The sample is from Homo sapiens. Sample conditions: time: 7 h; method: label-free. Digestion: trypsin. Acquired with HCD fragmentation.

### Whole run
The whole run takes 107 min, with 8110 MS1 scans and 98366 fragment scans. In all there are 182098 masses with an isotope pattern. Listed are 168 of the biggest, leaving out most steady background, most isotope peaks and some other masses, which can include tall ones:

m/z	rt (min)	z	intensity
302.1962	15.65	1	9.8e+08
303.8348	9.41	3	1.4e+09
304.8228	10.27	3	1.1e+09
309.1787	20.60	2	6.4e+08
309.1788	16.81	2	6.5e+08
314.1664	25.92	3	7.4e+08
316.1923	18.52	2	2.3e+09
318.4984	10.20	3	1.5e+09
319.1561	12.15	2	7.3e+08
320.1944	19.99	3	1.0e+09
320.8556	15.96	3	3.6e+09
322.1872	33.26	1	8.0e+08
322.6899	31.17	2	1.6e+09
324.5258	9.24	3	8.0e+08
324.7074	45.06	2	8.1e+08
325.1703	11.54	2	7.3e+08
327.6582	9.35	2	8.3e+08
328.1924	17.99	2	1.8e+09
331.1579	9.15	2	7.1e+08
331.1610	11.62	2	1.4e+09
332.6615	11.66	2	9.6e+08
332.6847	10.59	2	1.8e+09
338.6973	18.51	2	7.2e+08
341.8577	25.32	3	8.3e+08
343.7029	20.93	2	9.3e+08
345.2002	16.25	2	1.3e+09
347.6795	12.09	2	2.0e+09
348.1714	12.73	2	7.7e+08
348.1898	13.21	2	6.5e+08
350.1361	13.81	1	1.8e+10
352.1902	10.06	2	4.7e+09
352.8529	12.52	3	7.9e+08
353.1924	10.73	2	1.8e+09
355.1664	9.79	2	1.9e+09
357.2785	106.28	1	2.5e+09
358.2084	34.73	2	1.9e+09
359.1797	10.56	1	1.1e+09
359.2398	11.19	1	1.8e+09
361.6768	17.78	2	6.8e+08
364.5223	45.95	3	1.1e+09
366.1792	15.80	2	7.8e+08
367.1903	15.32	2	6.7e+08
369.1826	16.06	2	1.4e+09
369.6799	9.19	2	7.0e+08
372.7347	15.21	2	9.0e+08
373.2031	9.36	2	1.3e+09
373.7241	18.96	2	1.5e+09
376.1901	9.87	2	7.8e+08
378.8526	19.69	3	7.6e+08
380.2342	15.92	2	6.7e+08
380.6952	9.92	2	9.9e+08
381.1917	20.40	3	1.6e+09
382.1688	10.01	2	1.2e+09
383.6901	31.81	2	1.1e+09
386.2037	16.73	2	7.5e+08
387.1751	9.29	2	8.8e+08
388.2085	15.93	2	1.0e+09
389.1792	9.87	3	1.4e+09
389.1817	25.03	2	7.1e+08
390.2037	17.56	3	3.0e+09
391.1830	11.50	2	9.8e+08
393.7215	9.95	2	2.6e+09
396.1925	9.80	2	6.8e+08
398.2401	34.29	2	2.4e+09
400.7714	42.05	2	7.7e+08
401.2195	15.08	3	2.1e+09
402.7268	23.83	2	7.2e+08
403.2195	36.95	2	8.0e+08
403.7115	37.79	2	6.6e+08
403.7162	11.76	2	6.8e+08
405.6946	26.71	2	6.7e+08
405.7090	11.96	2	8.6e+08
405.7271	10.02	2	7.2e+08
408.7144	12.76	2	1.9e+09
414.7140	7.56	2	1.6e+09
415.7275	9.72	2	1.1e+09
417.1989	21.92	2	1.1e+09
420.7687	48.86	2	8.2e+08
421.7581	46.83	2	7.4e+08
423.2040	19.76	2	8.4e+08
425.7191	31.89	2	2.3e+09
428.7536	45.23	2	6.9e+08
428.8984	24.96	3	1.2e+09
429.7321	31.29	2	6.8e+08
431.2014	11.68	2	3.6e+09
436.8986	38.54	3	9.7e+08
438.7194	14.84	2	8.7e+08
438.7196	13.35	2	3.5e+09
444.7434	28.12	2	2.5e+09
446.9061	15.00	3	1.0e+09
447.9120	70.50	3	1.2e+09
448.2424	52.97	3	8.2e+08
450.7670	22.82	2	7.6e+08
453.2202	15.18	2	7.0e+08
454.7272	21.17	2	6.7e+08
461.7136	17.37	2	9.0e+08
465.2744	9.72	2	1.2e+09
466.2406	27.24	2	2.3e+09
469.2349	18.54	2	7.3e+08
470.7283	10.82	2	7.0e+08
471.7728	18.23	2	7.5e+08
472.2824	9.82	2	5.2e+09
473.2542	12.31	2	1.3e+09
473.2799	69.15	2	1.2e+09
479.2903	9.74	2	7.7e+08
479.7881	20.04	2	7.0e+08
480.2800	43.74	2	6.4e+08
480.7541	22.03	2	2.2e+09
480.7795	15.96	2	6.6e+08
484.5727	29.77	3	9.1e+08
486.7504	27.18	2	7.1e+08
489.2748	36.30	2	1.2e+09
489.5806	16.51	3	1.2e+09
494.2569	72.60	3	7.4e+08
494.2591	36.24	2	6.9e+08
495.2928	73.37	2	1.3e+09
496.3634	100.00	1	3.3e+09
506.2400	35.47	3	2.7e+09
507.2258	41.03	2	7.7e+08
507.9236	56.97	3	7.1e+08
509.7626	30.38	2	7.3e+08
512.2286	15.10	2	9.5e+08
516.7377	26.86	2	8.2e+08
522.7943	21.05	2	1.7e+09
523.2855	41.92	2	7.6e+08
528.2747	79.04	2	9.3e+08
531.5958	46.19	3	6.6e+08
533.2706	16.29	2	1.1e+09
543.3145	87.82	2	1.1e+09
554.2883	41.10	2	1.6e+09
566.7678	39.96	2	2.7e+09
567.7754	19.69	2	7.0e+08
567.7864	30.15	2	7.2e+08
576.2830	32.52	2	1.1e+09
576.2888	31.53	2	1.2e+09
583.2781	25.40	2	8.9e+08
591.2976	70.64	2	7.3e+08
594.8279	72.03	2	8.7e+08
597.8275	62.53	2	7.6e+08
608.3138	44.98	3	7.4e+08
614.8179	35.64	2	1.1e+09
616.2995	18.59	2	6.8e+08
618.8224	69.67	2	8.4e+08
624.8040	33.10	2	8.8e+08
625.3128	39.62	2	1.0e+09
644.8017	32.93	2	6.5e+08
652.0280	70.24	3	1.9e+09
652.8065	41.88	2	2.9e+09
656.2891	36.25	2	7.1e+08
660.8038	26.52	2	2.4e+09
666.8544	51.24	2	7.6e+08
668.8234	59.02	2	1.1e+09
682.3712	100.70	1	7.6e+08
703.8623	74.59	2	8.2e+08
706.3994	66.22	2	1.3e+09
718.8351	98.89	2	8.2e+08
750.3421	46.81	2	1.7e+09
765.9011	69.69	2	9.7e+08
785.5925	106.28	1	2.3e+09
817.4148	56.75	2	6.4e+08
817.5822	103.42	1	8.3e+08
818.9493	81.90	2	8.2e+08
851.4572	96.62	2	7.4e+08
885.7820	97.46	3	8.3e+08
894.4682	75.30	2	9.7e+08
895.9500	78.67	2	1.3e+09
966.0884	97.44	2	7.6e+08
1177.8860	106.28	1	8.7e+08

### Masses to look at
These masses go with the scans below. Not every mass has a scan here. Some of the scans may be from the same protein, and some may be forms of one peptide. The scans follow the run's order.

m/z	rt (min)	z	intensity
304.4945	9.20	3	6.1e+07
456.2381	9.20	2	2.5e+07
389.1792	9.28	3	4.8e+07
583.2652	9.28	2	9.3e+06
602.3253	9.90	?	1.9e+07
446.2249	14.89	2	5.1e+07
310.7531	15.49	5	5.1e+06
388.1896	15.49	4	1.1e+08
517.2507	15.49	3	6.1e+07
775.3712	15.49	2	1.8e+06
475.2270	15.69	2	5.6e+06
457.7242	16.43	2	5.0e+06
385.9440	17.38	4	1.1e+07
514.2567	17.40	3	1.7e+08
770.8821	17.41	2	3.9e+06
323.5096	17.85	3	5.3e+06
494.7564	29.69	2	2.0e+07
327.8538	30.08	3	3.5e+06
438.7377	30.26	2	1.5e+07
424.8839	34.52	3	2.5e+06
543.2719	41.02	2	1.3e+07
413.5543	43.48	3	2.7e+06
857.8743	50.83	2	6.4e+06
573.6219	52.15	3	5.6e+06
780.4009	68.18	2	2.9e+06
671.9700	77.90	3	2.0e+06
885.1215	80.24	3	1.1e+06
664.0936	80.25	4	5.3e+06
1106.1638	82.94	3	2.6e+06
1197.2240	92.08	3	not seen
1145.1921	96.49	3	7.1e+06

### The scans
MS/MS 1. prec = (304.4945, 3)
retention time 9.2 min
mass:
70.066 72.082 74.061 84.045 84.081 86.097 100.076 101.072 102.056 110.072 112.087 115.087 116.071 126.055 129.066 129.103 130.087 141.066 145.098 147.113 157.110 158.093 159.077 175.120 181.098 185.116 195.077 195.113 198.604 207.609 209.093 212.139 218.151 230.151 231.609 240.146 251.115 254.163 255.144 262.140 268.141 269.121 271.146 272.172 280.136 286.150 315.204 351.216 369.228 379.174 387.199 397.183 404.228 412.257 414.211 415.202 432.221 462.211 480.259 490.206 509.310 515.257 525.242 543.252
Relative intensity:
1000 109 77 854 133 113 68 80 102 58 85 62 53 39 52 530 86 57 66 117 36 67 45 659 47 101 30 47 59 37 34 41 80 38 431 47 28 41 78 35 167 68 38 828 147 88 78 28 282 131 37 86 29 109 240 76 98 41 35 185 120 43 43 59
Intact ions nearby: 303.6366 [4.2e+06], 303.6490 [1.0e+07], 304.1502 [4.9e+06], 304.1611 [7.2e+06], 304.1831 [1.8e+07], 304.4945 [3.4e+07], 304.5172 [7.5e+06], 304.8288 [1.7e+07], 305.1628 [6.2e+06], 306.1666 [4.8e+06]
Top hit: EREQPPR
Reliability: 98%
From: Non-POU domain-containing octamer-binding protein (NONO, Q15233) (or a close relative)
Assigned peaks: 70.066 -> immonium P, 84.045 -> immonium E-H2O, 101.072 -> immonium Q, 102.056 -> a1+, 112.087 -> immonium R-NH3, 157.110 -> y1-H2O+, 158.093 -> y1-NH3+, 175.120 -> y1+, 185.116 -> y3++, 195.113 -> PP internal, 254.163 -> y2-H2O+, 255.144 -> y2-NH3+, 268.141 -> b2-H2O+, 269.121 -> b2-NH3+, 272.172 -> y2+, 286.150 -> b2+, 351.216 -> y3-H2O+, 369.228 -> y3+, 387.199 -> a3+, 397.183 -> b3-H2O+, 414.211 -> REQ internal, 415.202 -> b3+, 480.259 -> y4-NH3+, 515.257 -> a4+, 525.242 -> b4-H2O+, 543.252 -> b4+

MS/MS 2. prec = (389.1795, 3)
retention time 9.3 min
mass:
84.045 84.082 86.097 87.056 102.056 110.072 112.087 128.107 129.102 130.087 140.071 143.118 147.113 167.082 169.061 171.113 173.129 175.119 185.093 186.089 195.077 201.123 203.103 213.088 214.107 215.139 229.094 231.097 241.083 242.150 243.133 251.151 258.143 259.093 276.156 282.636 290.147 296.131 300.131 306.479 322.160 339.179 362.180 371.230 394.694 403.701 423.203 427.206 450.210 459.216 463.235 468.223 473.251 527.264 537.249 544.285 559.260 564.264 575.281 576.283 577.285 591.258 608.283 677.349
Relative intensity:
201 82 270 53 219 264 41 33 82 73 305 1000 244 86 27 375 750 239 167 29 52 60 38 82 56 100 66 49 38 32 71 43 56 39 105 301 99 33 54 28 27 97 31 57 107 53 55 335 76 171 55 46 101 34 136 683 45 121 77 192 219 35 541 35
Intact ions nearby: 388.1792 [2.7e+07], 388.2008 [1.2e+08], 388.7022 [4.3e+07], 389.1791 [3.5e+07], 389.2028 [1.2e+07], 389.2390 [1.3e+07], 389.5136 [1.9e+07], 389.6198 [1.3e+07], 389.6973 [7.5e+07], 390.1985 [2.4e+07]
Top hit: ETEELHHDR
Reliability: 99%
From: Endothelial differentiation-related factor 1 (EDF1, O60869)
Assigned peaks: 84.045 -> immonium E-H2O, 86.097 -> immonium L/I, 102.056 -> a1+, 110.072 -> immonium H, 112.087 -> immonium R-NH3, 175.119 -> y1+, 203.103 -> a2+, 213.088 -> b2-H2O+, 214.107 -> y3++, 231.097 -> b2+, 282.636 -> y4++, 290.147 -> y2+, 339.179 -> y5++, 394.694 -> y6-H2O++, 403.701 -> y6++, 427.206 -> y3+, 459.216 -> y7-H2O++, 468.223 -> y7++, 564.264 -> y4+, 677.349 -> y5+

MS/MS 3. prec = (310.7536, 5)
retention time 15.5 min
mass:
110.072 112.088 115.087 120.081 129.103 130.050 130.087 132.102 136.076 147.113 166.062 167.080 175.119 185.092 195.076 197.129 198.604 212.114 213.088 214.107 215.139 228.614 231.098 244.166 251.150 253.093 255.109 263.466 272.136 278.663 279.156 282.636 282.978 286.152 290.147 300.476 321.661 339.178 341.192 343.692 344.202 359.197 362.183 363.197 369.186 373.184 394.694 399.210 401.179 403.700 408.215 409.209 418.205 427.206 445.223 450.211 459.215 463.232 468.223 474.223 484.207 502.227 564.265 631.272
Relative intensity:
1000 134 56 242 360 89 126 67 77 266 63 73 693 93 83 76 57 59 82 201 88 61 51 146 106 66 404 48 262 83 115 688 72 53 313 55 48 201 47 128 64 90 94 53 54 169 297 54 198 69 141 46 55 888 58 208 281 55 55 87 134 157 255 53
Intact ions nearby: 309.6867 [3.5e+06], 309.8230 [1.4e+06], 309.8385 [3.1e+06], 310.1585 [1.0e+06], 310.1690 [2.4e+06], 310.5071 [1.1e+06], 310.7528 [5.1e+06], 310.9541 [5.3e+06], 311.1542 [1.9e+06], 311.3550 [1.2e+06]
Compared with scan 2, the neutral mass is about 384.21 Da heavier. Recurring here: scan 2's y2+, y3+, y3++, y4+, y4++, y5++, y6++ and y7++.
Top hit: LDRETEELHHDR
Reliability: 99%
From: Endothelial differentiation-related factor 1 (EDF1, O60869)
Assigned peaks: 110.072 -> immonium H, 112.088 -> immonium R-NH3, 175.119 -> y1+, 213.088 -> ET-H2O internal, 214.107 -> y3++, 231.098 -> ET internal, 251.150 -> LH internal, 253.093 -> HD internal, 272.136 -> y2-H2O+, 282.636 -> y4++, 286.152 -> RE internal, 290.147 -> y2+, 339.178 -> y5++, 394.694 -> y6-H2O++, 401.179 -> DRE internal, 403.700 -> y6++, 427.206 -> y3+, 459.215 -> b11+++, 468.223 -> y7++, 502.227 -> DRET internal, 564.265 -> y4+

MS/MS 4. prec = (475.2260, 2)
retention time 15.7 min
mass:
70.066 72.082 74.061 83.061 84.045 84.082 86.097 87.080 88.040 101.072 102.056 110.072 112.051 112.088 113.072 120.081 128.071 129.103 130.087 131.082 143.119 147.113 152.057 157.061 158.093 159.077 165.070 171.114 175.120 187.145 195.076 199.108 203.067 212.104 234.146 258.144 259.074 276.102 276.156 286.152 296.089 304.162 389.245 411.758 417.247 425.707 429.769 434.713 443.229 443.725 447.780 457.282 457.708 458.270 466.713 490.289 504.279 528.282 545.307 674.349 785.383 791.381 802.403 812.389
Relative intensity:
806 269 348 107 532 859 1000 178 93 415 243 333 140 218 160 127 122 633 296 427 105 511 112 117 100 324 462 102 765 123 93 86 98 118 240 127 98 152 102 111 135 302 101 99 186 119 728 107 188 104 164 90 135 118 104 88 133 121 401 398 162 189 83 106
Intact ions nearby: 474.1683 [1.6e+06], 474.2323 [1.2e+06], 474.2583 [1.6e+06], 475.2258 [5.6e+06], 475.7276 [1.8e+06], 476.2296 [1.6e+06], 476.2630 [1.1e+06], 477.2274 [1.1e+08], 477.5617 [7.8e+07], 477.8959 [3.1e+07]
Top hit: M(+15.99)QEQLER
Reliability: 99%
From: Mitotic spindle assembly checkpoint protein MAD1 (MAD1L1, Q9Y6D9)
Assigned peaks: 84.045 -> immonium E-H2O, 86.097 -> immonium L/I, 101.072 -> immonium Q, 102.056 -> immonium E, 112.088 -> immonium R-NH3, 158.093 -> y1-NH3+, 175.120 -> y1+, 212.104 -> b2-CH4SO+, 259.074 -> b2-NH3+, 276.102 -> b2+, 286.152 -> y2-H2O+, 304.162 -> y2+, 417.247 -> y3+, 443.229 -> precursor-CH4SO++, 466.713 -> precursor-NH3++, 528.282 -> y4-NH3+, 545.307 -> y4+, 674.349 -> y5+, 785.383 -> y6-NH3+, 802.403 -> y6+

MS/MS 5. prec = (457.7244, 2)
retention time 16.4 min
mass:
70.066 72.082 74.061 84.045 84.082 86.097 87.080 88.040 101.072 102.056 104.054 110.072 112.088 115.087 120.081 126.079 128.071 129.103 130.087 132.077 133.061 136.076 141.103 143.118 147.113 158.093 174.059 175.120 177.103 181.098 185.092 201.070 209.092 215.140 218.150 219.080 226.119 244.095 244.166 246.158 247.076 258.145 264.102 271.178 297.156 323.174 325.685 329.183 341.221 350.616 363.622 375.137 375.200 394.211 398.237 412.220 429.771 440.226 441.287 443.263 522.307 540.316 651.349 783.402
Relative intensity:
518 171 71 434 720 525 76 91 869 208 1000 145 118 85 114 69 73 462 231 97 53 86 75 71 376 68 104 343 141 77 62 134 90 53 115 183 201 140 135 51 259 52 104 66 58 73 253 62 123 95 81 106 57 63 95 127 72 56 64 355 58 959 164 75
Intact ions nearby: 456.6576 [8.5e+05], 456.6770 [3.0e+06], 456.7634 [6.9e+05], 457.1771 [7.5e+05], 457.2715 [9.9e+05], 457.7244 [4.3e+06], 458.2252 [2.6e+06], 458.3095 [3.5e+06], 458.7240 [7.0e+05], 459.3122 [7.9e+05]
Top hit: MDQPPQAK
Reliability: 99%
From: Heat shock 70 kDa protein 4 (HSPA4, P34932)
Assigned peaks: 70.066 -> immonium P, 84.045 -> immonium Q-NH3, 84.082 -> immonium K-NH3, 88.040 -> immonium D, 101.072 -> immonium Q, 104.054 -> immonium M, 129.103 -> y1-H2O+, 130.087 -> y1-NH3+, 147.113 -> y1+, 218.150 -> y2+, 219.080 -> a2+, 247.076 -> b2+, 297.156 -> PQA internal, 323.174 -> QPP internal, 329.183 -> y3-NH3+, 375.137 -> b3+, 394.211 -> PPQA internal, 443.263 -> y4+, 540.316 -> y5+, 651.349 -> y6-NH3+, 783.402 -> y7+

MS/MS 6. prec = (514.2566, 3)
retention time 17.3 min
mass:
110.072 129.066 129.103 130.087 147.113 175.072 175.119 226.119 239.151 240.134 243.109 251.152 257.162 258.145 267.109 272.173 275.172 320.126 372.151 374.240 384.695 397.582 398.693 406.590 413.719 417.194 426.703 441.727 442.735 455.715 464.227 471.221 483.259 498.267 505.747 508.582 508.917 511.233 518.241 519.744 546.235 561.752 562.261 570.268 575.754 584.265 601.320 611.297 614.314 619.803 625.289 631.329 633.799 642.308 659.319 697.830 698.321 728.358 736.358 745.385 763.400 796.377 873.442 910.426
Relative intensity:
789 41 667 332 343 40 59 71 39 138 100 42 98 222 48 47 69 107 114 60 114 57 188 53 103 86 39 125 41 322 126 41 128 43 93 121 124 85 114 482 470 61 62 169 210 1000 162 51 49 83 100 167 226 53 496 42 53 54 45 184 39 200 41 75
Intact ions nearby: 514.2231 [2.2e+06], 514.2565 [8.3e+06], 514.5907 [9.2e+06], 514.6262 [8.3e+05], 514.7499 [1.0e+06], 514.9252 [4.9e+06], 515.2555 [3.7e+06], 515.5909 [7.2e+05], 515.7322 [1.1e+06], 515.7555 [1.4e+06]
Top hit: RMEELHNQEVQK
Reliability: 99%
From: Non-POU domain-containing octamer-binding protein (NONO, Q15233)
Assigned peaks: 110.072 -> immonium H, 129.103 -> y1-H2O+, 130.087 -> y1-NH3+, 147.113 -> y1+, 243.109 -> NQ internal, 251.152 -> LH internal, 257.162 -> y2-H2O+, 258.145 -> y2-NH3+, 275.172 -> y2+, 372.151 -> NQE internal, 374.240 -> y3+, 398.693 -> b6++, 417.194 -> b3+, 441.727 -> y7++, 455.715 -> b7++, 471.221 -> NQEV internal, 498.267 -> y8++, 508.582 -> precursor-NH3+++, 508.917 -> precursor-NH3+++ 13C, 511.233 -> b8-NH3++, 518.241 -> a4+, 519.744 -> b8++, 546.235 -> b4+, 575.754 -> b9-NH3++, 584.265 -> b9++, 614.314 -> y5-NH3+, 625.289 -> b10-NH3++, 631.329 -> a5+, 633.799 -> b10++, 659.319 -> b5+, 697.830 -> b11++, 728.358 -> y6-NH3+, 745.385 -> y6+, 796.377 -> b6+, 910.426 -> b7+

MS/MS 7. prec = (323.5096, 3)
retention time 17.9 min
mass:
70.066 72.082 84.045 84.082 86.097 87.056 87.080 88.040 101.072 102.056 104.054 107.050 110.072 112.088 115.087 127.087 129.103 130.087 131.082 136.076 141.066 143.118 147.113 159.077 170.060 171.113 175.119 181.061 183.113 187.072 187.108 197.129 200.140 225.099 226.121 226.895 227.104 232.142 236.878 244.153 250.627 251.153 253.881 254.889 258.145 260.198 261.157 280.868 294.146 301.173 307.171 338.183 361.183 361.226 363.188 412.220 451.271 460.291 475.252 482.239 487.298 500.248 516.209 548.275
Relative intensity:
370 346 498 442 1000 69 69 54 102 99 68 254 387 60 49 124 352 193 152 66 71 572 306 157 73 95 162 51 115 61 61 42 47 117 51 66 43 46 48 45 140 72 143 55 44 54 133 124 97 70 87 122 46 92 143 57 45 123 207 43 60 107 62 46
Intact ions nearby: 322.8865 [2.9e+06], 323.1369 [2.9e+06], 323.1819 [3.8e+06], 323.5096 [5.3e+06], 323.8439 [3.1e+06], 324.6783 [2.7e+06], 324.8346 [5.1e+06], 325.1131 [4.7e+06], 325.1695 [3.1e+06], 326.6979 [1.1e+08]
Top hit: QNLLHSEK
Reliability: 99%
From: Protein phosphatase 1 regulatory subunit 12A (PPP1R12A, O14974)
Assigned peaks: 84.045 -> immonium E-H2O, 84.082 -> immonium K-NH3, 86.097 -> immonium L/I, 87.056 -> immonium N, 101.072 -> a1+, 102.056 -> immonium E, 110.072 -> immonium H, 129.103 -> y1-H2O+, 130.087 -> y1-NH3+, 147.113 -> y1+, 225.099 -> b2-H2O+, 250.627 -> y4++, 258.145 -> y2-H2O+, 307.171 -> y5++, 338.183 -> b3-H2O+, 363.188 -> y3+, 412.220 -> y7-NH3++, 451.271 -> b4-H2O+, 482.239 -> y4-H2O+, 500.248 -> y4+

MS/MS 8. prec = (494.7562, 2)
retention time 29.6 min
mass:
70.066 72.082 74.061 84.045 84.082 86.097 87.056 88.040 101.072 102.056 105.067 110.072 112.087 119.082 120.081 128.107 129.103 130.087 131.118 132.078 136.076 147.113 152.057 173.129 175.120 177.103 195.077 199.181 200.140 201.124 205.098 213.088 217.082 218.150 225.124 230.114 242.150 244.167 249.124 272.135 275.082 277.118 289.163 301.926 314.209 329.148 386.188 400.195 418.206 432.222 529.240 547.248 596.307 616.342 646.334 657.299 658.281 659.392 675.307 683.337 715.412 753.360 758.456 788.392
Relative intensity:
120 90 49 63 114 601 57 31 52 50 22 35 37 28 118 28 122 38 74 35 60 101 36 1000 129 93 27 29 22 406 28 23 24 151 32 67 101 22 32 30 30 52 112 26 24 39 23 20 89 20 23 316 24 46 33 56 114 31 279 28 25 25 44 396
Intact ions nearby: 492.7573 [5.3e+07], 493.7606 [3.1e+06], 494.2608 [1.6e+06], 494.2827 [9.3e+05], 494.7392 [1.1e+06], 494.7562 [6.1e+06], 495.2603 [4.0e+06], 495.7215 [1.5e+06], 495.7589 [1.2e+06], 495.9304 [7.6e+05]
Top hit: SILQEENR
Reliability: 99%
From: Integrin alpha-4 (ITGA4, P13612)
Assigned peaks: 84.045 -> immonium E-H2O, 86.097 -> immonium L/I, 87.056 -> immonium N, 101.072 -> immonium Q, 102.056 -> immonium E, 112.087 -> immonium R-NH3, 173.129 -> a2+, 175.120 -> y1+, 201.124 -> b2+, 242.150 -> LQ internal, 272.135 -> y2-NH3+, 289.163 -> y2+, 314.209 -> b3+, 329.148 -> y5-H2O++, 386.188 -> y6-NH3++, 400.195 -> y3-H2O+, 418.206 -> y3+, 529.240 -> y4-H2O+, 547.248 -> y4+, 657.299 -> y5-H2O+, 658.281 -> y5-NH3+, 675.307 -> y5+, 788.392 -> y6+

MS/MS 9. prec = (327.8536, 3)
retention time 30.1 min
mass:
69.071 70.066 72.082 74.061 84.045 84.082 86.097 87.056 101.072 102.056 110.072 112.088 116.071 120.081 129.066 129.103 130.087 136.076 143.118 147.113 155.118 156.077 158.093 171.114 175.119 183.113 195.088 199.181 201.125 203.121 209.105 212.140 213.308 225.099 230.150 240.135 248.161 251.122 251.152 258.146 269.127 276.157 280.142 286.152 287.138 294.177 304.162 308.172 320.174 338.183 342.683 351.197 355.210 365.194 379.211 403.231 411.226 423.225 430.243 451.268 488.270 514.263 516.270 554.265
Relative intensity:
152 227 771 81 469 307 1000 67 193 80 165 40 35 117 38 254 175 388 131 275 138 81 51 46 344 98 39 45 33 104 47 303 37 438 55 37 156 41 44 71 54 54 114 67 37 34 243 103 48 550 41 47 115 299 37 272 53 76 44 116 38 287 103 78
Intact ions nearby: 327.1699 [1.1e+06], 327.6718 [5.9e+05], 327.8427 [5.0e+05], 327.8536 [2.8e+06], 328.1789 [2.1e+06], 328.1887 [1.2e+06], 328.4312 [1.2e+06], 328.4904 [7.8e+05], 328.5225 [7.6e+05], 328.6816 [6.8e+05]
Top hit: SHLIQVER
Reliability: 99%
From: Mitotic spindle assembly checkpoint protein MAD1 (MAD1L1, Q9Y6D9)
Assigned peaks: 72.082 -> immonium V, 84.045 -> immonium E-H2O, 86.097 -> immonium L/I, 101.072 -> immonium Q, 102.056 -> immonium E, 110.072 -> immonium H, 112.088 -> immonium R-NH3, 158.093 -> y1-NH3+, 175.119 -> y1+, 225.099 -> b2+, 251.152 -> HL internal, 286.152 -> y2-H2O+, 287.138 -> y2-NH3+, 304.162 -> y2+, 320.174 -> b3-H2O+, 338.183 -> b3+, 403.231 -> y3+, 451.268 -> b4+, 514.263 -> y4-NH3+

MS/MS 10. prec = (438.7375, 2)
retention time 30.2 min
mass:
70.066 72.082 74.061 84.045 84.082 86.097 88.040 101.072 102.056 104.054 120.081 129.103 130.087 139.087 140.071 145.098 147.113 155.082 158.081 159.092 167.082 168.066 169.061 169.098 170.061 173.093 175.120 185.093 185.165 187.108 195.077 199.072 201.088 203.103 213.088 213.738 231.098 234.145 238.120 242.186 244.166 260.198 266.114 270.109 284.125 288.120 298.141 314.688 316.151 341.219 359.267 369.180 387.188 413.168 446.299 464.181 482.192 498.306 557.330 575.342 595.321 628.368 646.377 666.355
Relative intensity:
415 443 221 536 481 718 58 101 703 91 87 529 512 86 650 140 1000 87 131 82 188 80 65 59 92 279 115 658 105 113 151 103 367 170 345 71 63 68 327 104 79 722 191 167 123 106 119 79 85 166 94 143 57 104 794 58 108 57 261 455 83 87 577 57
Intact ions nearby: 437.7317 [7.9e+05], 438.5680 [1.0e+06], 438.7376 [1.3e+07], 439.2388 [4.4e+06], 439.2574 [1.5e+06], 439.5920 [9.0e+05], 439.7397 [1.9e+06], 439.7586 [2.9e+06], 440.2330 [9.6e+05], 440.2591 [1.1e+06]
Top hit: ETAESVLK
Reliability: 99%
From: Heat shock 70 kDa protein 4 (HSPA4, P34932)
Assigned peaks: 72.082 -> immonium V, 74.061 -> immonium T, 84.045 -> immonium E-H2O, 84.082 -> immonium K-NH3, 86.097 -> immonium L/I, 102.056 -> a1+, 129.103 -> y1-H2O+, 130.087 -> y1-NH3+, 145.098 -> TA-CO internal, 147.113 -> y1+, 155.082 -> TA-H2O internal, 169.098 -> SV-H2O internal, 173.093 -> TA internal, 187.108 -> SV internal, 201.088 -> AE internal, 203.103 -> a2+, 213.088 -> b2-H2O+, 231.098 -> b2+, 242.186 -> y2-H2O+, 260.198 -> y2+, 270.109 -> AES-H2O internal, 284.125 -> b3-H2O+, 288.120 -> AES internal, 298.141 -> ESV-H2O internal, 314.688 -> y6-H2O++, 316.151 -> ESV internal, 359.267 -> y3+, 387.188 -> AESV internal, 413.168 -> b4-H2O+, 446.299 -> y4+, 557.330 -> y5-H2O+, 575.342 -> y5+, 628.368 -> y6-H2O+, 646.377 -> y6+

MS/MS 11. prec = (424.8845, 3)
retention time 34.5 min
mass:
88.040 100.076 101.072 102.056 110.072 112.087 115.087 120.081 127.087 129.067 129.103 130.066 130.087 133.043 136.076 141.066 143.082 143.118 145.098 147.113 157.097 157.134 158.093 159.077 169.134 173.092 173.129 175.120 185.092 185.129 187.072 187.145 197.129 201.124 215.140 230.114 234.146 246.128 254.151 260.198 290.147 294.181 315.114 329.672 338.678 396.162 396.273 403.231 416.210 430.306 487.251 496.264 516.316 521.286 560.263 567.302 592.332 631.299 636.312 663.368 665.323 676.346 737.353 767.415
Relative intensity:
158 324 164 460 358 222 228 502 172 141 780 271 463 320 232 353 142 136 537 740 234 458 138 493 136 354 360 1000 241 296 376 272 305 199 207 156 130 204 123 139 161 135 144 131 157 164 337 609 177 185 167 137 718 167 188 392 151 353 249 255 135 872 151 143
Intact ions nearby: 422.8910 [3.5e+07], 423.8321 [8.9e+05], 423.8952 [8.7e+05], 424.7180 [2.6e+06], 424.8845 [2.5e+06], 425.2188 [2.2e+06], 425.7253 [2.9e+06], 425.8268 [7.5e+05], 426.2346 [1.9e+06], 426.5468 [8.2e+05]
Top hit: GEIAASIATHM(+15.99)R
Reliability: 98%
From: Protein SCO1 homolog, mitochondrial (SCO1, O75880)
Assigned peaks: 102.056 -> immonium E, 110.072 -> immonium H, 112.087 -> immonium R-NH3, 158.093 -> y1-NH3+, 159.077 -> a2+, 175.120 -> y1+, 187.072 -> b2+, 230.114 -> y3++, 416.210 -> y7++, 487.251 -> y9++, 496.264 -> y4-CH4SO+, 560.263 -> y4+, 567.302 -> y5-CH4SO+, 631.299 -> y5+, 767.415 -> y7-CH4SO+

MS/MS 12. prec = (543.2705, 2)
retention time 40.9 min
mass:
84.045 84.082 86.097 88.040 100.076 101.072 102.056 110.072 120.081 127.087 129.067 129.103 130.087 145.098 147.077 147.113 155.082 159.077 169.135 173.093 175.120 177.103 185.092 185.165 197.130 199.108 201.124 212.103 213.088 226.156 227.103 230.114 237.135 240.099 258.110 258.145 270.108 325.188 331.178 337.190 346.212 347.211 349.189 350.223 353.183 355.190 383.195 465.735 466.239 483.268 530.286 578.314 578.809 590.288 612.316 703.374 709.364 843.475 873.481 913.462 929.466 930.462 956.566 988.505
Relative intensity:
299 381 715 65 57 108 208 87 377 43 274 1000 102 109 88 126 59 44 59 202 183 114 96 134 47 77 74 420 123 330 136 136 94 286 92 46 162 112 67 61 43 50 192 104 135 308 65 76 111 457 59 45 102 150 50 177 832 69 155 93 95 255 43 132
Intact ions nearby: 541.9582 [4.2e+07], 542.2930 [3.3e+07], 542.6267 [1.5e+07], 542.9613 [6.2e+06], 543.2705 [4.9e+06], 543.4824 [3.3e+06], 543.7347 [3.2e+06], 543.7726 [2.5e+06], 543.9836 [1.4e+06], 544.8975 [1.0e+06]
Top hit: ATGFPEPNPR
Reliability: 99%
From: Integrin alpha-4 (ITGA4, P13612)
Assigned peaks: 84.045 -> immonium E-H2O, 102.056 -> immonium E, 120.081 -> immonium F, 145.098 -> a2+, 155.082 -> b2-H2O+, 173.093 -> b2+, 175.120 -> y1+, 212.103 -> b3-H2O+, 230.114 -> b3+, 355.190 -> y6++, 466.239 -> y4-NH3+, 483.268 -> y4+, 612.316 -> y5+, 709.364 -> y6+, 913.462 -> y8+

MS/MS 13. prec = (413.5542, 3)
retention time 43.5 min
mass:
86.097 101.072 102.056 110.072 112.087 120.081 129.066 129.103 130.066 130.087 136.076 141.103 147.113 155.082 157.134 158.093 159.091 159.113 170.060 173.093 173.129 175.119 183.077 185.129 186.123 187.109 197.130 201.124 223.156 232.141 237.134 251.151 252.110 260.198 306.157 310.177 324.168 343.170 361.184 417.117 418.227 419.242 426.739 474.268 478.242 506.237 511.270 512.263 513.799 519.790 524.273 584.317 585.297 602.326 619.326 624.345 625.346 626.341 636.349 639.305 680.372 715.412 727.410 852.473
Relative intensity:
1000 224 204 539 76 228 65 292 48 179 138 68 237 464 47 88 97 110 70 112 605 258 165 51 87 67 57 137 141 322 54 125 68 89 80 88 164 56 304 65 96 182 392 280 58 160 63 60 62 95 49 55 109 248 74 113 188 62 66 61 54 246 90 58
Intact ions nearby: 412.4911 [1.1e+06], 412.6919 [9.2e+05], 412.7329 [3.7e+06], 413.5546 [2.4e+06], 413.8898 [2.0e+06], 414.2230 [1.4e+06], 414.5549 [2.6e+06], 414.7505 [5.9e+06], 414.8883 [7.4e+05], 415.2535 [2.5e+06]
Top hit: EASVHIQLEGR
Reliability: 99%
From: Integrin alpha-4 (ITGA4, P13612)
Assigned peaks: 86.097 -> immonium L/I, 101.072 -> immonium Q, 102.056 -> a1+, 110.072 -> immonium H, 112.087 -> immonium R-NH3, 158.093 -> y1-NH3+, 159.113 -> SV-CO internal, 173.093 -> a2+, 175.119 -> y1+, 183.077 -> b2-H2O+, 187.109 -> SV internal, 223.156 -> HI-CO internal, 232.141 -> y2+, 237.134 -> VH internal, 251.151 -> HI internal, 306.157 -> SVH-H2O internal, 324.168 -> SVH internal, 343.170 -> y3-H2O+, 361.184 -> y3+, 418.227 -> y7-NH3++, 426.739 -> y7++, 474.268 -> y4+, 506.237 -> b5-H2O+, 519.790 -> y9++, 584.317 -> y5-H2O+, 585.297 -> y5-NH3+, 602.326 -> y5+, 619.326 -> b6-H2O+, 715.412 -> y6+, 852.473 -> y7+

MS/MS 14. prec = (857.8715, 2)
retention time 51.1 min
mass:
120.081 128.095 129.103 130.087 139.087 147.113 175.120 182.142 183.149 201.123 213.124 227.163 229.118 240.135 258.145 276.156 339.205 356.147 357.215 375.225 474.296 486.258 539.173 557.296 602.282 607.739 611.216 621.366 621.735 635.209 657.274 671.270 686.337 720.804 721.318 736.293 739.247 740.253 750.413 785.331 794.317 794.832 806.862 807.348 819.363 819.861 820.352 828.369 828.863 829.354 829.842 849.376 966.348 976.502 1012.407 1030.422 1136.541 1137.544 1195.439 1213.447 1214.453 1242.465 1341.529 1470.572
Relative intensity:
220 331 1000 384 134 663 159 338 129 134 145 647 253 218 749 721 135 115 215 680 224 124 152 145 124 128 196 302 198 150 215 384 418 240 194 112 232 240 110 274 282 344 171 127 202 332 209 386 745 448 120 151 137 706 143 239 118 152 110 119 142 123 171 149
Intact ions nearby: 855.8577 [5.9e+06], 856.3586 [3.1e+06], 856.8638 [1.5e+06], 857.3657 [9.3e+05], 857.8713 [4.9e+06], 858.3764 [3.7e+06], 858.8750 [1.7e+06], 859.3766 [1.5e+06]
Top hit: KVEEAEPEEFVVEK + an iron(III) ion in place of three protons (+52.911 Da) (site open)
Reliability: 90%
From: Chromobox protein homolog 3 (CBX3, Q13185)
Assigned peaks: 120.081 -> immonium F, 129.103 -> y1-H2O+, 130.087 -> y1-NH3+, 147.113 -> y1+, 258.145 -> y2-H2O+, 276.156 -> y2+, 339.205 -> b3-H2O+, 356.147 -> PEE internal, 357.215 -> b3+, 375.225 -> y3+, 474.296 -> y4+, 486.258 -> b4+, 557.296 -> b5+, 602.282 -> PEEFV internal, 621.366 -> y5+, 671.270 -> y11-NH3++, 739.247 -> b6+, 750.413 -> y6+, 976.502 -> y8+, 1341.529 -> y11-NH3+, 1470.572 -> y12-NH3+

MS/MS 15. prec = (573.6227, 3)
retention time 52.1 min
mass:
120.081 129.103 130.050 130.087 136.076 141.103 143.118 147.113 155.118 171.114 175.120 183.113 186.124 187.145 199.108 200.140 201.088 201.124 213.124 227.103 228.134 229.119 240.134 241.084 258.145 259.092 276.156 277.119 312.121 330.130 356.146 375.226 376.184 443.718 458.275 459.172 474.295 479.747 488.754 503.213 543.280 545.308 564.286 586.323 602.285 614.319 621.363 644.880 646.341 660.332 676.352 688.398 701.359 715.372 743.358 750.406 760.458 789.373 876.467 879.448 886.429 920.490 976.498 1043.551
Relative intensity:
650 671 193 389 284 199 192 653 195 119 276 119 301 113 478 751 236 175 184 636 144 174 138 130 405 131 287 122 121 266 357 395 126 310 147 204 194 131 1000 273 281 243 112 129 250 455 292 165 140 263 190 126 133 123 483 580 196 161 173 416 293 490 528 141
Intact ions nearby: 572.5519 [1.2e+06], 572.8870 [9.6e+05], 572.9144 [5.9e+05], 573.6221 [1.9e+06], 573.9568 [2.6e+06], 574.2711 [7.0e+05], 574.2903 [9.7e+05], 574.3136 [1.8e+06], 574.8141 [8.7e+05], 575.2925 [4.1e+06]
Compared with scan 14, this peptide measures about 4.12 Da heavier. Shared peaks include scan 14's y1+, y2+, y3+, y4+, y5+, y6+ and y8+. Shifted by that mass: scan 14's b6+ to 743.358.
Top hit: (+57.02)-KVEEAEPEEFVVEK
Reliability: 80%
From: Chromobox protein homolog 3 (CBX3, Q13185), if the peptide is right
Assigned peaks: 120.081 -> immonium F, 129.103 -> y1-H2O+, 130.087 -> y1-NH3+, 147.113 -> y1+, 186.124 -> b1+, 199.108 -> b3-NH3++, 201.088 -> EA internal, 201.124 -> VE-CO internal, 227.103 -> EP internal, 229.119 -> VE internal, 241.084 -> EE-H2O internal, 258.145 -> y2-H2O+, 259.092 -> EE internal, 276.156 -> y2+, 277.119 -> EF internal, 312.121 -> EEA-H2O internal, 330.130 -> EEA internal, 356.146 -> EPE internal, 375.226 -> y3+, 459.172 -> EEAE internal, 474.295 -> y4+, 479.747 -> y8-H2O++, 488.754 -> y8++, 503.213 -> PEEF internal, 543.280 -> b4+, 586.323 -> a5+, 602.285 -> PEEFV internal, 614.319 -> b5+, 621.363 -> y5+, 743.358 -> b6+, 750.406 -> y6+, 879.448 -> y7+, 976.498 -> y8+

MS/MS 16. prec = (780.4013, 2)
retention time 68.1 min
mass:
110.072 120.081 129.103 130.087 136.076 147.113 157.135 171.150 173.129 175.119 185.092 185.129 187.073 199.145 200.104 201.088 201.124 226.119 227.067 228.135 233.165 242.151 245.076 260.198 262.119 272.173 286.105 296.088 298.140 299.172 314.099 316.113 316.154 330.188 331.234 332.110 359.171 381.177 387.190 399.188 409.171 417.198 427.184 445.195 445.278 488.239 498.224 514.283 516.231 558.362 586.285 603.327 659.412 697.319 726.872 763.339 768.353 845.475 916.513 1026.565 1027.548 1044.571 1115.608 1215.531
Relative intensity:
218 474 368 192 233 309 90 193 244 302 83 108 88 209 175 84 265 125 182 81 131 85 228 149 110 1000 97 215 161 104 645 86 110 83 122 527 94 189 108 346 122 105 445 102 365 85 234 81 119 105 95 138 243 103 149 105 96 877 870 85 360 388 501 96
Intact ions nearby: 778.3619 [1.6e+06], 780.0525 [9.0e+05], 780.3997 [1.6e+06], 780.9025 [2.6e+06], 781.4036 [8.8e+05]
Top hit: EDSLAQAGETINALK
Reliability: 99%
From: Mitotic spindle assembly checkpoint protein MAD1 (MAD1L1, Q9Y6D9)
Assigned peaks: 129.103 -> y1-H2O+, 130.087 -> y1-NH3+, 147.113 -> y1+, 157.135 -> LA-CO internal, 173.129 -> SL-CO internal, 185.129 -> LA internal, 187.073 -> GE internal, 200.104 -> AQ internal, 201.124 -> SL internal, 227.067 -> b2-H2O+, 228.135 -> IN internal, 245.076 -> b2+, 260.198 -> y2+, 298.140 -> DSL-H2O internal, 299.172 -> INA internal, 314.099 -> b3-H2O+, 316.154 -> DSL internal, 331.234 -> y3+, 332.110 -> b3+, 387.190 -> DSLA internal, 417.198 -> a4+, 427.184 -> b4-H2O+, 445.195 -> b4+, 445.278 -> y4+, 488.239 -> a5+, 498.224 -> b5-H2O+, 516.231 -> b5+, 558.362 -> y5+, 659.412 -> y6+, 697.319 -> b7-H2O+, 845.475 -> y8+, 916.513 -> y9+, 1026.565 -> y10-H2O+, 1027.548 -> y10-NH3+, 1044.571 -> y10+, 1115.608 -> y11+

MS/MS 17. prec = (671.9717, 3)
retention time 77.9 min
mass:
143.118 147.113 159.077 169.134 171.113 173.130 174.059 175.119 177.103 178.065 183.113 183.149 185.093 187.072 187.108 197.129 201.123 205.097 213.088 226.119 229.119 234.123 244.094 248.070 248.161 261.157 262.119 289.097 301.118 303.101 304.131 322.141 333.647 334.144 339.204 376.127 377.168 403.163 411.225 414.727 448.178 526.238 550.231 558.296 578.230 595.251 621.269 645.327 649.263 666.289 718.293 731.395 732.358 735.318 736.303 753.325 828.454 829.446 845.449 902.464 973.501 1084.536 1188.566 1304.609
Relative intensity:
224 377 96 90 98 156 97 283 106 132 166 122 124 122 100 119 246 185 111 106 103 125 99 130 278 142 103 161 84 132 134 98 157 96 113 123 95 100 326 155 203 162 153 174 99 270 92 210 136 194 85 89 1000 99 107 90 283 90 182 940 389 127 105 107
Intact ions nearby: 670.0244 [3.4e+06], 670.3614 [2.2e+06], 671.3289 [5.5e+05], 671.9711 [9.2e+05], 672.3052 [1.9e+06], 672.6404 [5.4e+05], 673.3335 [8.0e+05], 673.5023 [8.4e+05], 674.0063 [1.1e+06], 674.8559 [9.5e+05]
Top hit: FGENFASC(+57.02)QAGISSFYTK
Reliability: 99%
From: Integrin alpha-4 (ITGA4, P13612)
Assigned peaks: 143.118 -> GI-CO internal, 147.113 -> y1+, 159.077 -> AS internal, 171.113 -> GI internal, 173.130 -> IS-CO internal, 177.103 -> a2+, 183.113 -> IS-H2O internal, 187.072 -> GE internal, 201.123 -> IS internal, 205.097 -> b2+, 234.123 -> NF-CO internal, 244.094 -> EN internal, 248.070 -> SC(+57.02) internal, 248.161 -> y2+, 262.119 -> NF internal, 289.097 -> C(+57.02)Q internal, 304.131 -> SSF-H2O internal, 322.141 -> SSF internal, 334.144 -> b3+, 376.127 -> SC(+57.02)Q internal, 411.225 -> y3+, 558.296 -> y4+, 578.230 -> b5-NH3+, 595.251 -> b5+, 645.327 -> y5+, 649.263 -> b6-NH3+, 666.289 -> b6+, 732.358 -> y6+, 735.318 -> b7-H2O+, 736.303 -> b7-NH3+, 753.325 -> b7+, 845.449 -> y7+, 902.464 -> y8+, 973.501 -> y9+, 1084.536 -> y10-NH3+

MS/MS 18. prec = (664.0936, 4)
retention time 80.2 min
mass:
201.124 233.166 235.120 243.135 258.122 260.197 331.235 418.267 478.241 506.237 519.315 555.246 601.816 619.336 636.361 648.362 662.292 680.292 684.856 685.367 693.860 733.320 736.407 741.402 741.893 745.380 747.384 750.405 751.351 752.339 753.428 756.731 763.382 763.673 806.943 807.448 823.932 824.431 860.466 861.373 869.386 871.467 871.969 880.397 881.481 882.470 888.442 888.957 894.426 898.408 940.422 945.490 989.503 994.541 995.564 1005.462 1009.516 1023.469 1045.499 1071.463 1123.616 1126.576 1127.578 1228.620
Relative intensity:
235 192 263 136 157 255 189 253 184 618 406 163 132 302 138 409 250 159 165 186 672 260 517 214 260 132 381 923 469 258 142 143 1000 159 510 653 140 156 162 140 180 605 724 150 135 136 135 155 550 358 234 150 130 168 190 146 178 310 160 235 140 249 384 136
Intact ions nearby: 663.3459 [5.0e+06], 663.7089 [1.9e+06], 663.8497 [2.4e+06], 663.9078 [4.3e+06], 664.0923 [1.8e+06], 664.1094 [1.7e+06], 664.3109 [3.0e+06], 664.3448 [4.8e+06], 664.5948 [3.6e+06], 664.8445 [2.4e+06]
Top hit: EASVHIQLEGRPSILEMDETSALK
Reliability: 90%
From: Integrin alpha-4 (ITGA4, P13612)
Assigned peaks: 201.124 -> y4-NH3++, 243.135 -> LE internal, 260.197 -> y2+, 331.235 -> y3+, 418.267 -> y4+, 506.237 -> b5-H2O+, 519.315 -> y5+, 601.816 -> b11-H2O++, 648.362 -> y6+, 693.860 -> b13-H2O++, 745.380 -> y7-H2O+, 747.384 -> b7-H2O+, 750.405 -> b14-H2O++, 763.382 -> y7+, 806.943 -> b15-H2O++, 807.448 -> b15-H2O++ 13C, 823.932 -> y15++, 824.431 -> y15++ 13C, 860.466 -> b8-H2O+, 871.467 -> b16-H2O++, 871.969 -> b16-H2O++ 13C, 888.442 -> y16++, 894.426 -> y8+, 989.503 -> b9-H2O+, 1005.462 -> y9-H2O+, 1023.469 -> y9+

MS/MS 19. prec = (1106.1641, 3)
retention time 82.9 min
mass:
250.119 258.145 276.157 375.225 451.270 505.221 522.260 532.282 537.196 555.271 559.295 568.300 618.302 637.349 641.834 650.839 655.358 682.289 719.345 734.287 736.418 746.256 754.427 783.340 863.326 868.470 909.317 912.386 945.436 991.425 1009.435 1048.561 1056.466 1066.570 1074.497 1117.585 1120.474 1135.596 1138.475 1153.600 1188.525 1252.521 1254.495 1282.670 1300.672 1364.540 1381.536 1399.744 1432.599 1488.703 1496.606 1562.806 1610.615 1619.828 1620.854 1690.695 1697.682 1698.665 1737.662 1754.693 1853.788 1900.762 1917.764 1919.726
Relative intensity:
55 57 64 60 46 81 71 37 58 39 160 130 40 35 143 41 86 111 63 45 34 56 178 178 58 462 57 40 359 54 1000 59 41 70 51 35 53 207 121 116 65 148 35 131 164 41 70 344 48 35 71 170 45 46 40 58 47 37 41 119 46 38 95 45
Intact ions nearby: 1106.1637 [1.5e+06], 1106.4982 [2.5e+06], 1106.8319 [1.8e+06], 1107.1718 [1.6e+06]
Top hit: LTVHGFVNPTSFVYGSNDENEPETC(+57.02)M(+15.99)VEK
Reliability: 99%
From: Integrin alpha-4 (ITGA4, P13612)
Assigned peaks: 258.145 -> y2-H2O+, 276.157 -> y2+, 375.225 -> y3+, 451.270 -> b4+, 505.221 -> y8++, 522.260 -> y4+, 532.282 -> PTSFV internal, 568.300 -> b11-H2O++, 637.349 -> b6-H2O+, 641.834 -> b12-H2O++, 650.839 -> b12++, 655.358 -> b6+, 682.289 -> y5+, 719.345 -> y6-CH4SO+, 734.287 -> PETC(+57.02)M(+15.99)V internal, 736.418 -> b7-H2O+, 754.427 -> b7+, 783.340 -> y6+, 868.470 -> b8+, 912.386 -> y7+, 945.436 -> y8-CH4SO+, 991.425 -> y8-H2O+, 1009.435 -> y8+, 1048.561 -> b10-H2O+, 1066.570 -> b10+, 1120.474 -> y9-H2O+, 1135.596 -> b11-H2O+, 1138.475 -> y9+, 1153.600 -> b11+, 1188.525 -> y10-CH4SO+, 1252.521 -> y10+, 1282.670 -> b12-H2O+, 1300.672 -> b12+, 1364.540 -> y11-NH3+, 1399.744 -> b13+, 1432.599 -> y12-CH4SO+, 1496.606 -> y12+, 1562.806 -> b14+, 1619.828 -> b15+, 1690.695 -> y15-CH4SO+, 1697.682 -> y14+, 1737.662 -> y15-NH3+, 1754.693 -> y15+, 1917.764 -> y16+

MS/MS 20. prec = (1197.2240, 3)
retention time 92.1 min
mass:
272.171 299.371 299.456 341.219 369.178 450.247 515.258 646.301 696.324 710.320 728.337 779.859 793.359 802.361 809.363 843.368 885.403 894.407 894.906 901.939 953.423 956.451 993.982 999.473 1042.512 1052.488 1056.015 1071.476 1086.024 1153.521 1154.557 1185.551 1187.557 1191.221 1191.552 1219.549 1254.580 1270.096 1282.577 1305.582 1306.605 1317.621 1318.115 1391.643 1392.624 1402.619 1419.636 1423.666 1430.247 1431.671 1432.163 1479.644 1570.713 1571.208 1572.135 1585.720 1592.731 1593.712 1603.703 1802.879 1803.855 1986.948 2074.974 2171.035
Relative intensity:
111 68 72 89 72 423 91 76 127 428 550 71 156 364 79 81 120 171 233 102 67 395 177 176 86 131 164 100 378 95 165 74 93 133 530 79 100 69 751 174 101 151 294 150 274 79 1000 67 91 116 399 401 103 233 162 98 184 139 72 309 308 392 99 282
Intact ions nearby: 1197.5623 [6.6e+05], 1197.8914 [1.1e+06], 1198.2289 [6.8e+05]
Top hit: RSAAEMYGSVTEHPSPSPLLSSSFDLDYDFQR
Reliability: 99%
From: Heterogeneous nuclear ribonucleoproteins C1/C2 (HNRNPC, P07910)
Assigned peaks: 369.178 -> PSPS internal, 450.247 -> y3+, 515.258 -> b5+, 646.301 -> b6+, 710.320 -> b13++, 728.337 -> y5+, 793.359 -> b15-H2O++, 802.361 -> b15++, 809.363 -> b7+, 843.368 -> y6+, 885.403 -> b17-H2O++, 894.407 -> b17++, 894.906 -> b17++ 13C, 901.939 -> y15++, 953.423 -> b9+, 956.451 -> y7+, 993.982 -> y17++, 999.473 -> b19++, 1052.488 -> b10+, 1056.015 -> b20++, 1071.476 -> y8+, 1086.024 -> y19++, 1153.521 -> b11+, 1154.557 -> y20++, 1191.221 -> precursor-H2O+++, 1191.552 -> precursor-NH3+++, 1254.580 -> a12+, 1282.577 -> b12+, 1305.582 -> y10+, 1317.621 -> b25++, 1318.115 -> b25++ 13C, 1391.643 -> a13+, 1392.624 -> y11+, 1402.619 -> b13-NH3+, 1419.636 -> b13+, 1431.671 -> b27++, 1479.644 -> y12+, 1570.713 -> b29++, 1571.208 -> b29++ 13C, 1585.720 -> b15-H2O+, 1592.731 -> y13+, 1593.712 -> y28-H2O++, 1603.703 -> b15+, 1802.879 -> y15+, 1986.948 -> y17+, 2171.035 -> y19+

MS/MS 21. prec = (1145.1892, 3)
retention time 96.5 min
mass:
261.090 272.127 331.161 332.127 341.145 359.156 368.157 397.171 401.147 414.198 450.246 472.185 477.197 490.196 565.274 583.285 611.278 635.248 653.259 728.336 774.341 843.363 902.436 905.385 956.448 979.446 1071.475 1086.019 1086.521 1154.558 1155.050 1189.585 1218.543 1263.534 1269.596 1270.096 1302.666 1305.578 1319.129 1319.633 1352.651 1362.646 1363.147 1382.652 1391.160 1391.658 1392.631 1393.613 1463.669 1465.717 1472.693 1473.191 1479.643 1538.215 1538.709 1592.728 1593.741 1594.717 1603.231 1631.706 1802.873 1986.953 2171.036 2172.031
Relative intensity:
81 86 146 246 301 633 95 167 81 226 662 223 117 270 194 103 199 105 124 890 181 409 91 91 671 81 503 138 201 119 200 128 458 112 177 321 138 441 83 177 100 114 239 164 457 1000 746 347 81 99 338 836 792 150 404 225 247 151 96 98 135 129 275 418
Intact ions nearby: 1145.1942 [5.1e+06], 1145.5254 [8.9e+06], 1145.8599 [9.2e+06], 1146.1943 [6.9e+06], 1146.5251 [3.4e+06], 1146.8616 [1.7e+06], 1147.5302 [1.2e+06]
Relative to scan 20, the neutral mass is about 156.10 Da lighter. Shared peaks include that scan's y10+, y12+, y13+, y15+, y17+, y19+, y19++ and y20++. Shifted by that mass: that scan's b5+ to 359.156 (b4+ here), b6+ to 490.196 (b5+ here), b7+ to 653.259 (b6+ here), b13+ to 1263.534 (b12+ here).
Top hit: SAAEMYGSVTEHPSPSPLLSSSFDLDYDFQR
Reliability: 99%
From: Heterogeneous nuclear ribonucleoproteins C1/C2 (HNRNPC, P07910)
Assigned peaks: 261.090 -> EM internal, 272.127 -> AAE internal, 331.161 -> a4+, 332.127 -> AEM internal, 341.145 -> b4-H2O+, 359.156 -> b4+, 368.157 -> TEH internal, 450.246 -> y3+, 472.185 -> b5-H2O+, 490.196 -> b5+, 565.274 -> y4+, 635.248 -> b6-H2O+, 653.259 -> b6+, 728.336 -> y5+, 843.363 -> y6+, 956.448 -> y7+, 1071.475 -> y8+, 1086.019 -> y19++, 1086.521 -> y19++ 13C, 1154.558 -> y20++, 1218.543 -> y9+, 1263.534 -> b12+, 1269.596 -> y22++, 1270.096 -> y22++ 13C, 1305.578 -> y10+, 1319.129 -> y23++, 1319.633 -> y23++ 13C, 1362.646 -> y24++, 1363.147 -> y24++ 13C, 1382.652 -> y25-NH3++, 1391.160 -> y25++, 1391.658 -> y25++ 13C, 1463.669 -> y26-H2O++, 1472.693 -> y26++, 1473.191 -> y26++ 13C, 1479.643 -> y12+, 1538.215 -> y27++, 1538.709 -> y27++ 13C, 1592.728 -> y13+, 1593.741 -> y28-H2O++, 1631.706 -> b16+, 1802.873 -> y15+, 1986.953 -> y17+, 2171.036 -> y19+, 2172.031 -> y19+ 13C

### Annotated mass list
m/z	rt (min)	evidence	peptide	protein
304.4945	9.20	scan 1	EREQPPR	NONO (or a close relative)
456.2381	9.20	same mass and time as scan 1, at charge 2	EREQPPR	NONO (or a close relative)
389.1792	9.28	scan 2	ETEELHHDR	EDF1
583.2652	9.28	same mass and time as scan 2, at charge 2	ETEELHHDR	EDF1
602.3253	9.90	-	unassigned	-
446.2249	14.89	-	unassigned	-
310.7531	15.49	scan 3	LDRETEELHHDR	EDF1
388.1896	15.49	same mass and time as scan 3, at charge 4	LDRETEELHHDR	EDF1
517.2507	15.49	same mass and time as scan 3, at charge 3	LDRETEELHHDR	EDF1
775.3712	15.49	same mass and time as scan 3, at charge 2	LDRETEELHHDR	EDF1
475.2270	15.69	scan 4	M(+15.99)QEQLER	MAD1L1
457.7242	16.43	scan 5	MDQPPQAK	HSPA4
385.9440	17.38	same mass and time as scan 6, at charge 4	RMEELHNQEVQK	NONO
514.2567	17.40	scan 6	RMEELHNQEVQK	NONO
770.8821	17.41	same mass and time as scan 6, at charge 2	RMEELHNQEVQK	NONO
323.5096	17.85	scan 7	QNLLHSEK	PPP1R12A
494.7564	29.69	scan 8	SILQEENR	ITGA4
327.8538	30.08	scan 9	SHLIQVER	MAD1L1
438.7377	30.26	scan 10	ETAESVLK	HSPA4
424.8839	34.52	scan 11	GEIAASIATHM(+15.99)R	SCO1
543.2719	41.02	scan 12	ATGFPEPNPR	ITGA4
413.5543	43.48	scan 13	EASVHIQLEGR	ITGA4
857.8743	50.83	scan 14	KVEEAEPEEFVVEK with an iron(III) ion in place of three protons (+52.911 Da) (unlocalised)	CBX3
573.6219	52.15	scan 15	(+57.02)-KVEEAEPEEFVVEK (uncertain)	CBX3, if the peptide is right
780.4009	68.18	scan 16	EDSLAQAGETINALK	MAD1L1
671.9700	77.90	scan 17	FGENFASC(+57.02)QAGISSFYTK	ITGA4
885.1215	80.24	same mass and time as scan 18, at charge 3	EASVHIQLEGRPSILEMDETSALK	ITGA4
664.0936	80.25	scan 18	EASVHIQLEGRPSILEMDETSALK	ITGA4
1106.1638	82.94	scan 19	LTVHGFVNPTSFVYGSNDENEPETC(+57.02)M(+15.99)VEK	ITGA4
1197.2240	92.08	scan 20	RSAAEMYGSVTEHPSPSPLLSSSFDLDYDFQR	HNRNPC
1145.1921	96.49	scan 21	SAAEMYGSVTEHPSPSPLLSSSFDLDYDFQR	HNRNPC

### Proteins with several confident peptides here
- Scans 1 and 6: 2 peptides of Non-POU domain-containing octamer-binding protein (NONO, Q15233). These scans cover residues 250-256 and 325-336 of its 471 residues. 1 of the peptides could also come from a close relative.
- Scans 2 and 3: 2 peptides of Endothelial differentiation-related factor 1 (EDF1, O60869). These scans cover residues 61-72 of its 148 residues.
- Scans 4, 9 and 16: 3 peptides of Mitotic spindle assembly checkpoint protein MAD1 (MAD1L1, Q9Y6D9). These scans cover residues 62-69, 124-130 and 149-163 of its 718 residues.
- Scans 5 and 10: 2 peptides of Heat shock 70 kDa protein 4 (HSPA4, P34932). These scans cover residues 127-134 and 561-568 of its 840 residues.
- Scans 8, 12, 13, 17, 18 and 19: 6 peptides of Integrin alpha-4 (ITGA4, P13612). These scans cover residues 191-208, 776-804, 912-935, 940-949 and 1011-1018 of its 1032 residues.
- Scans 20 and 21: 2 peptides of Heterogeneous nuclear ribonucleoproteins C1/C2 (HNRNPC, P07910). These scans cover residues 99-130 of its 306 residues.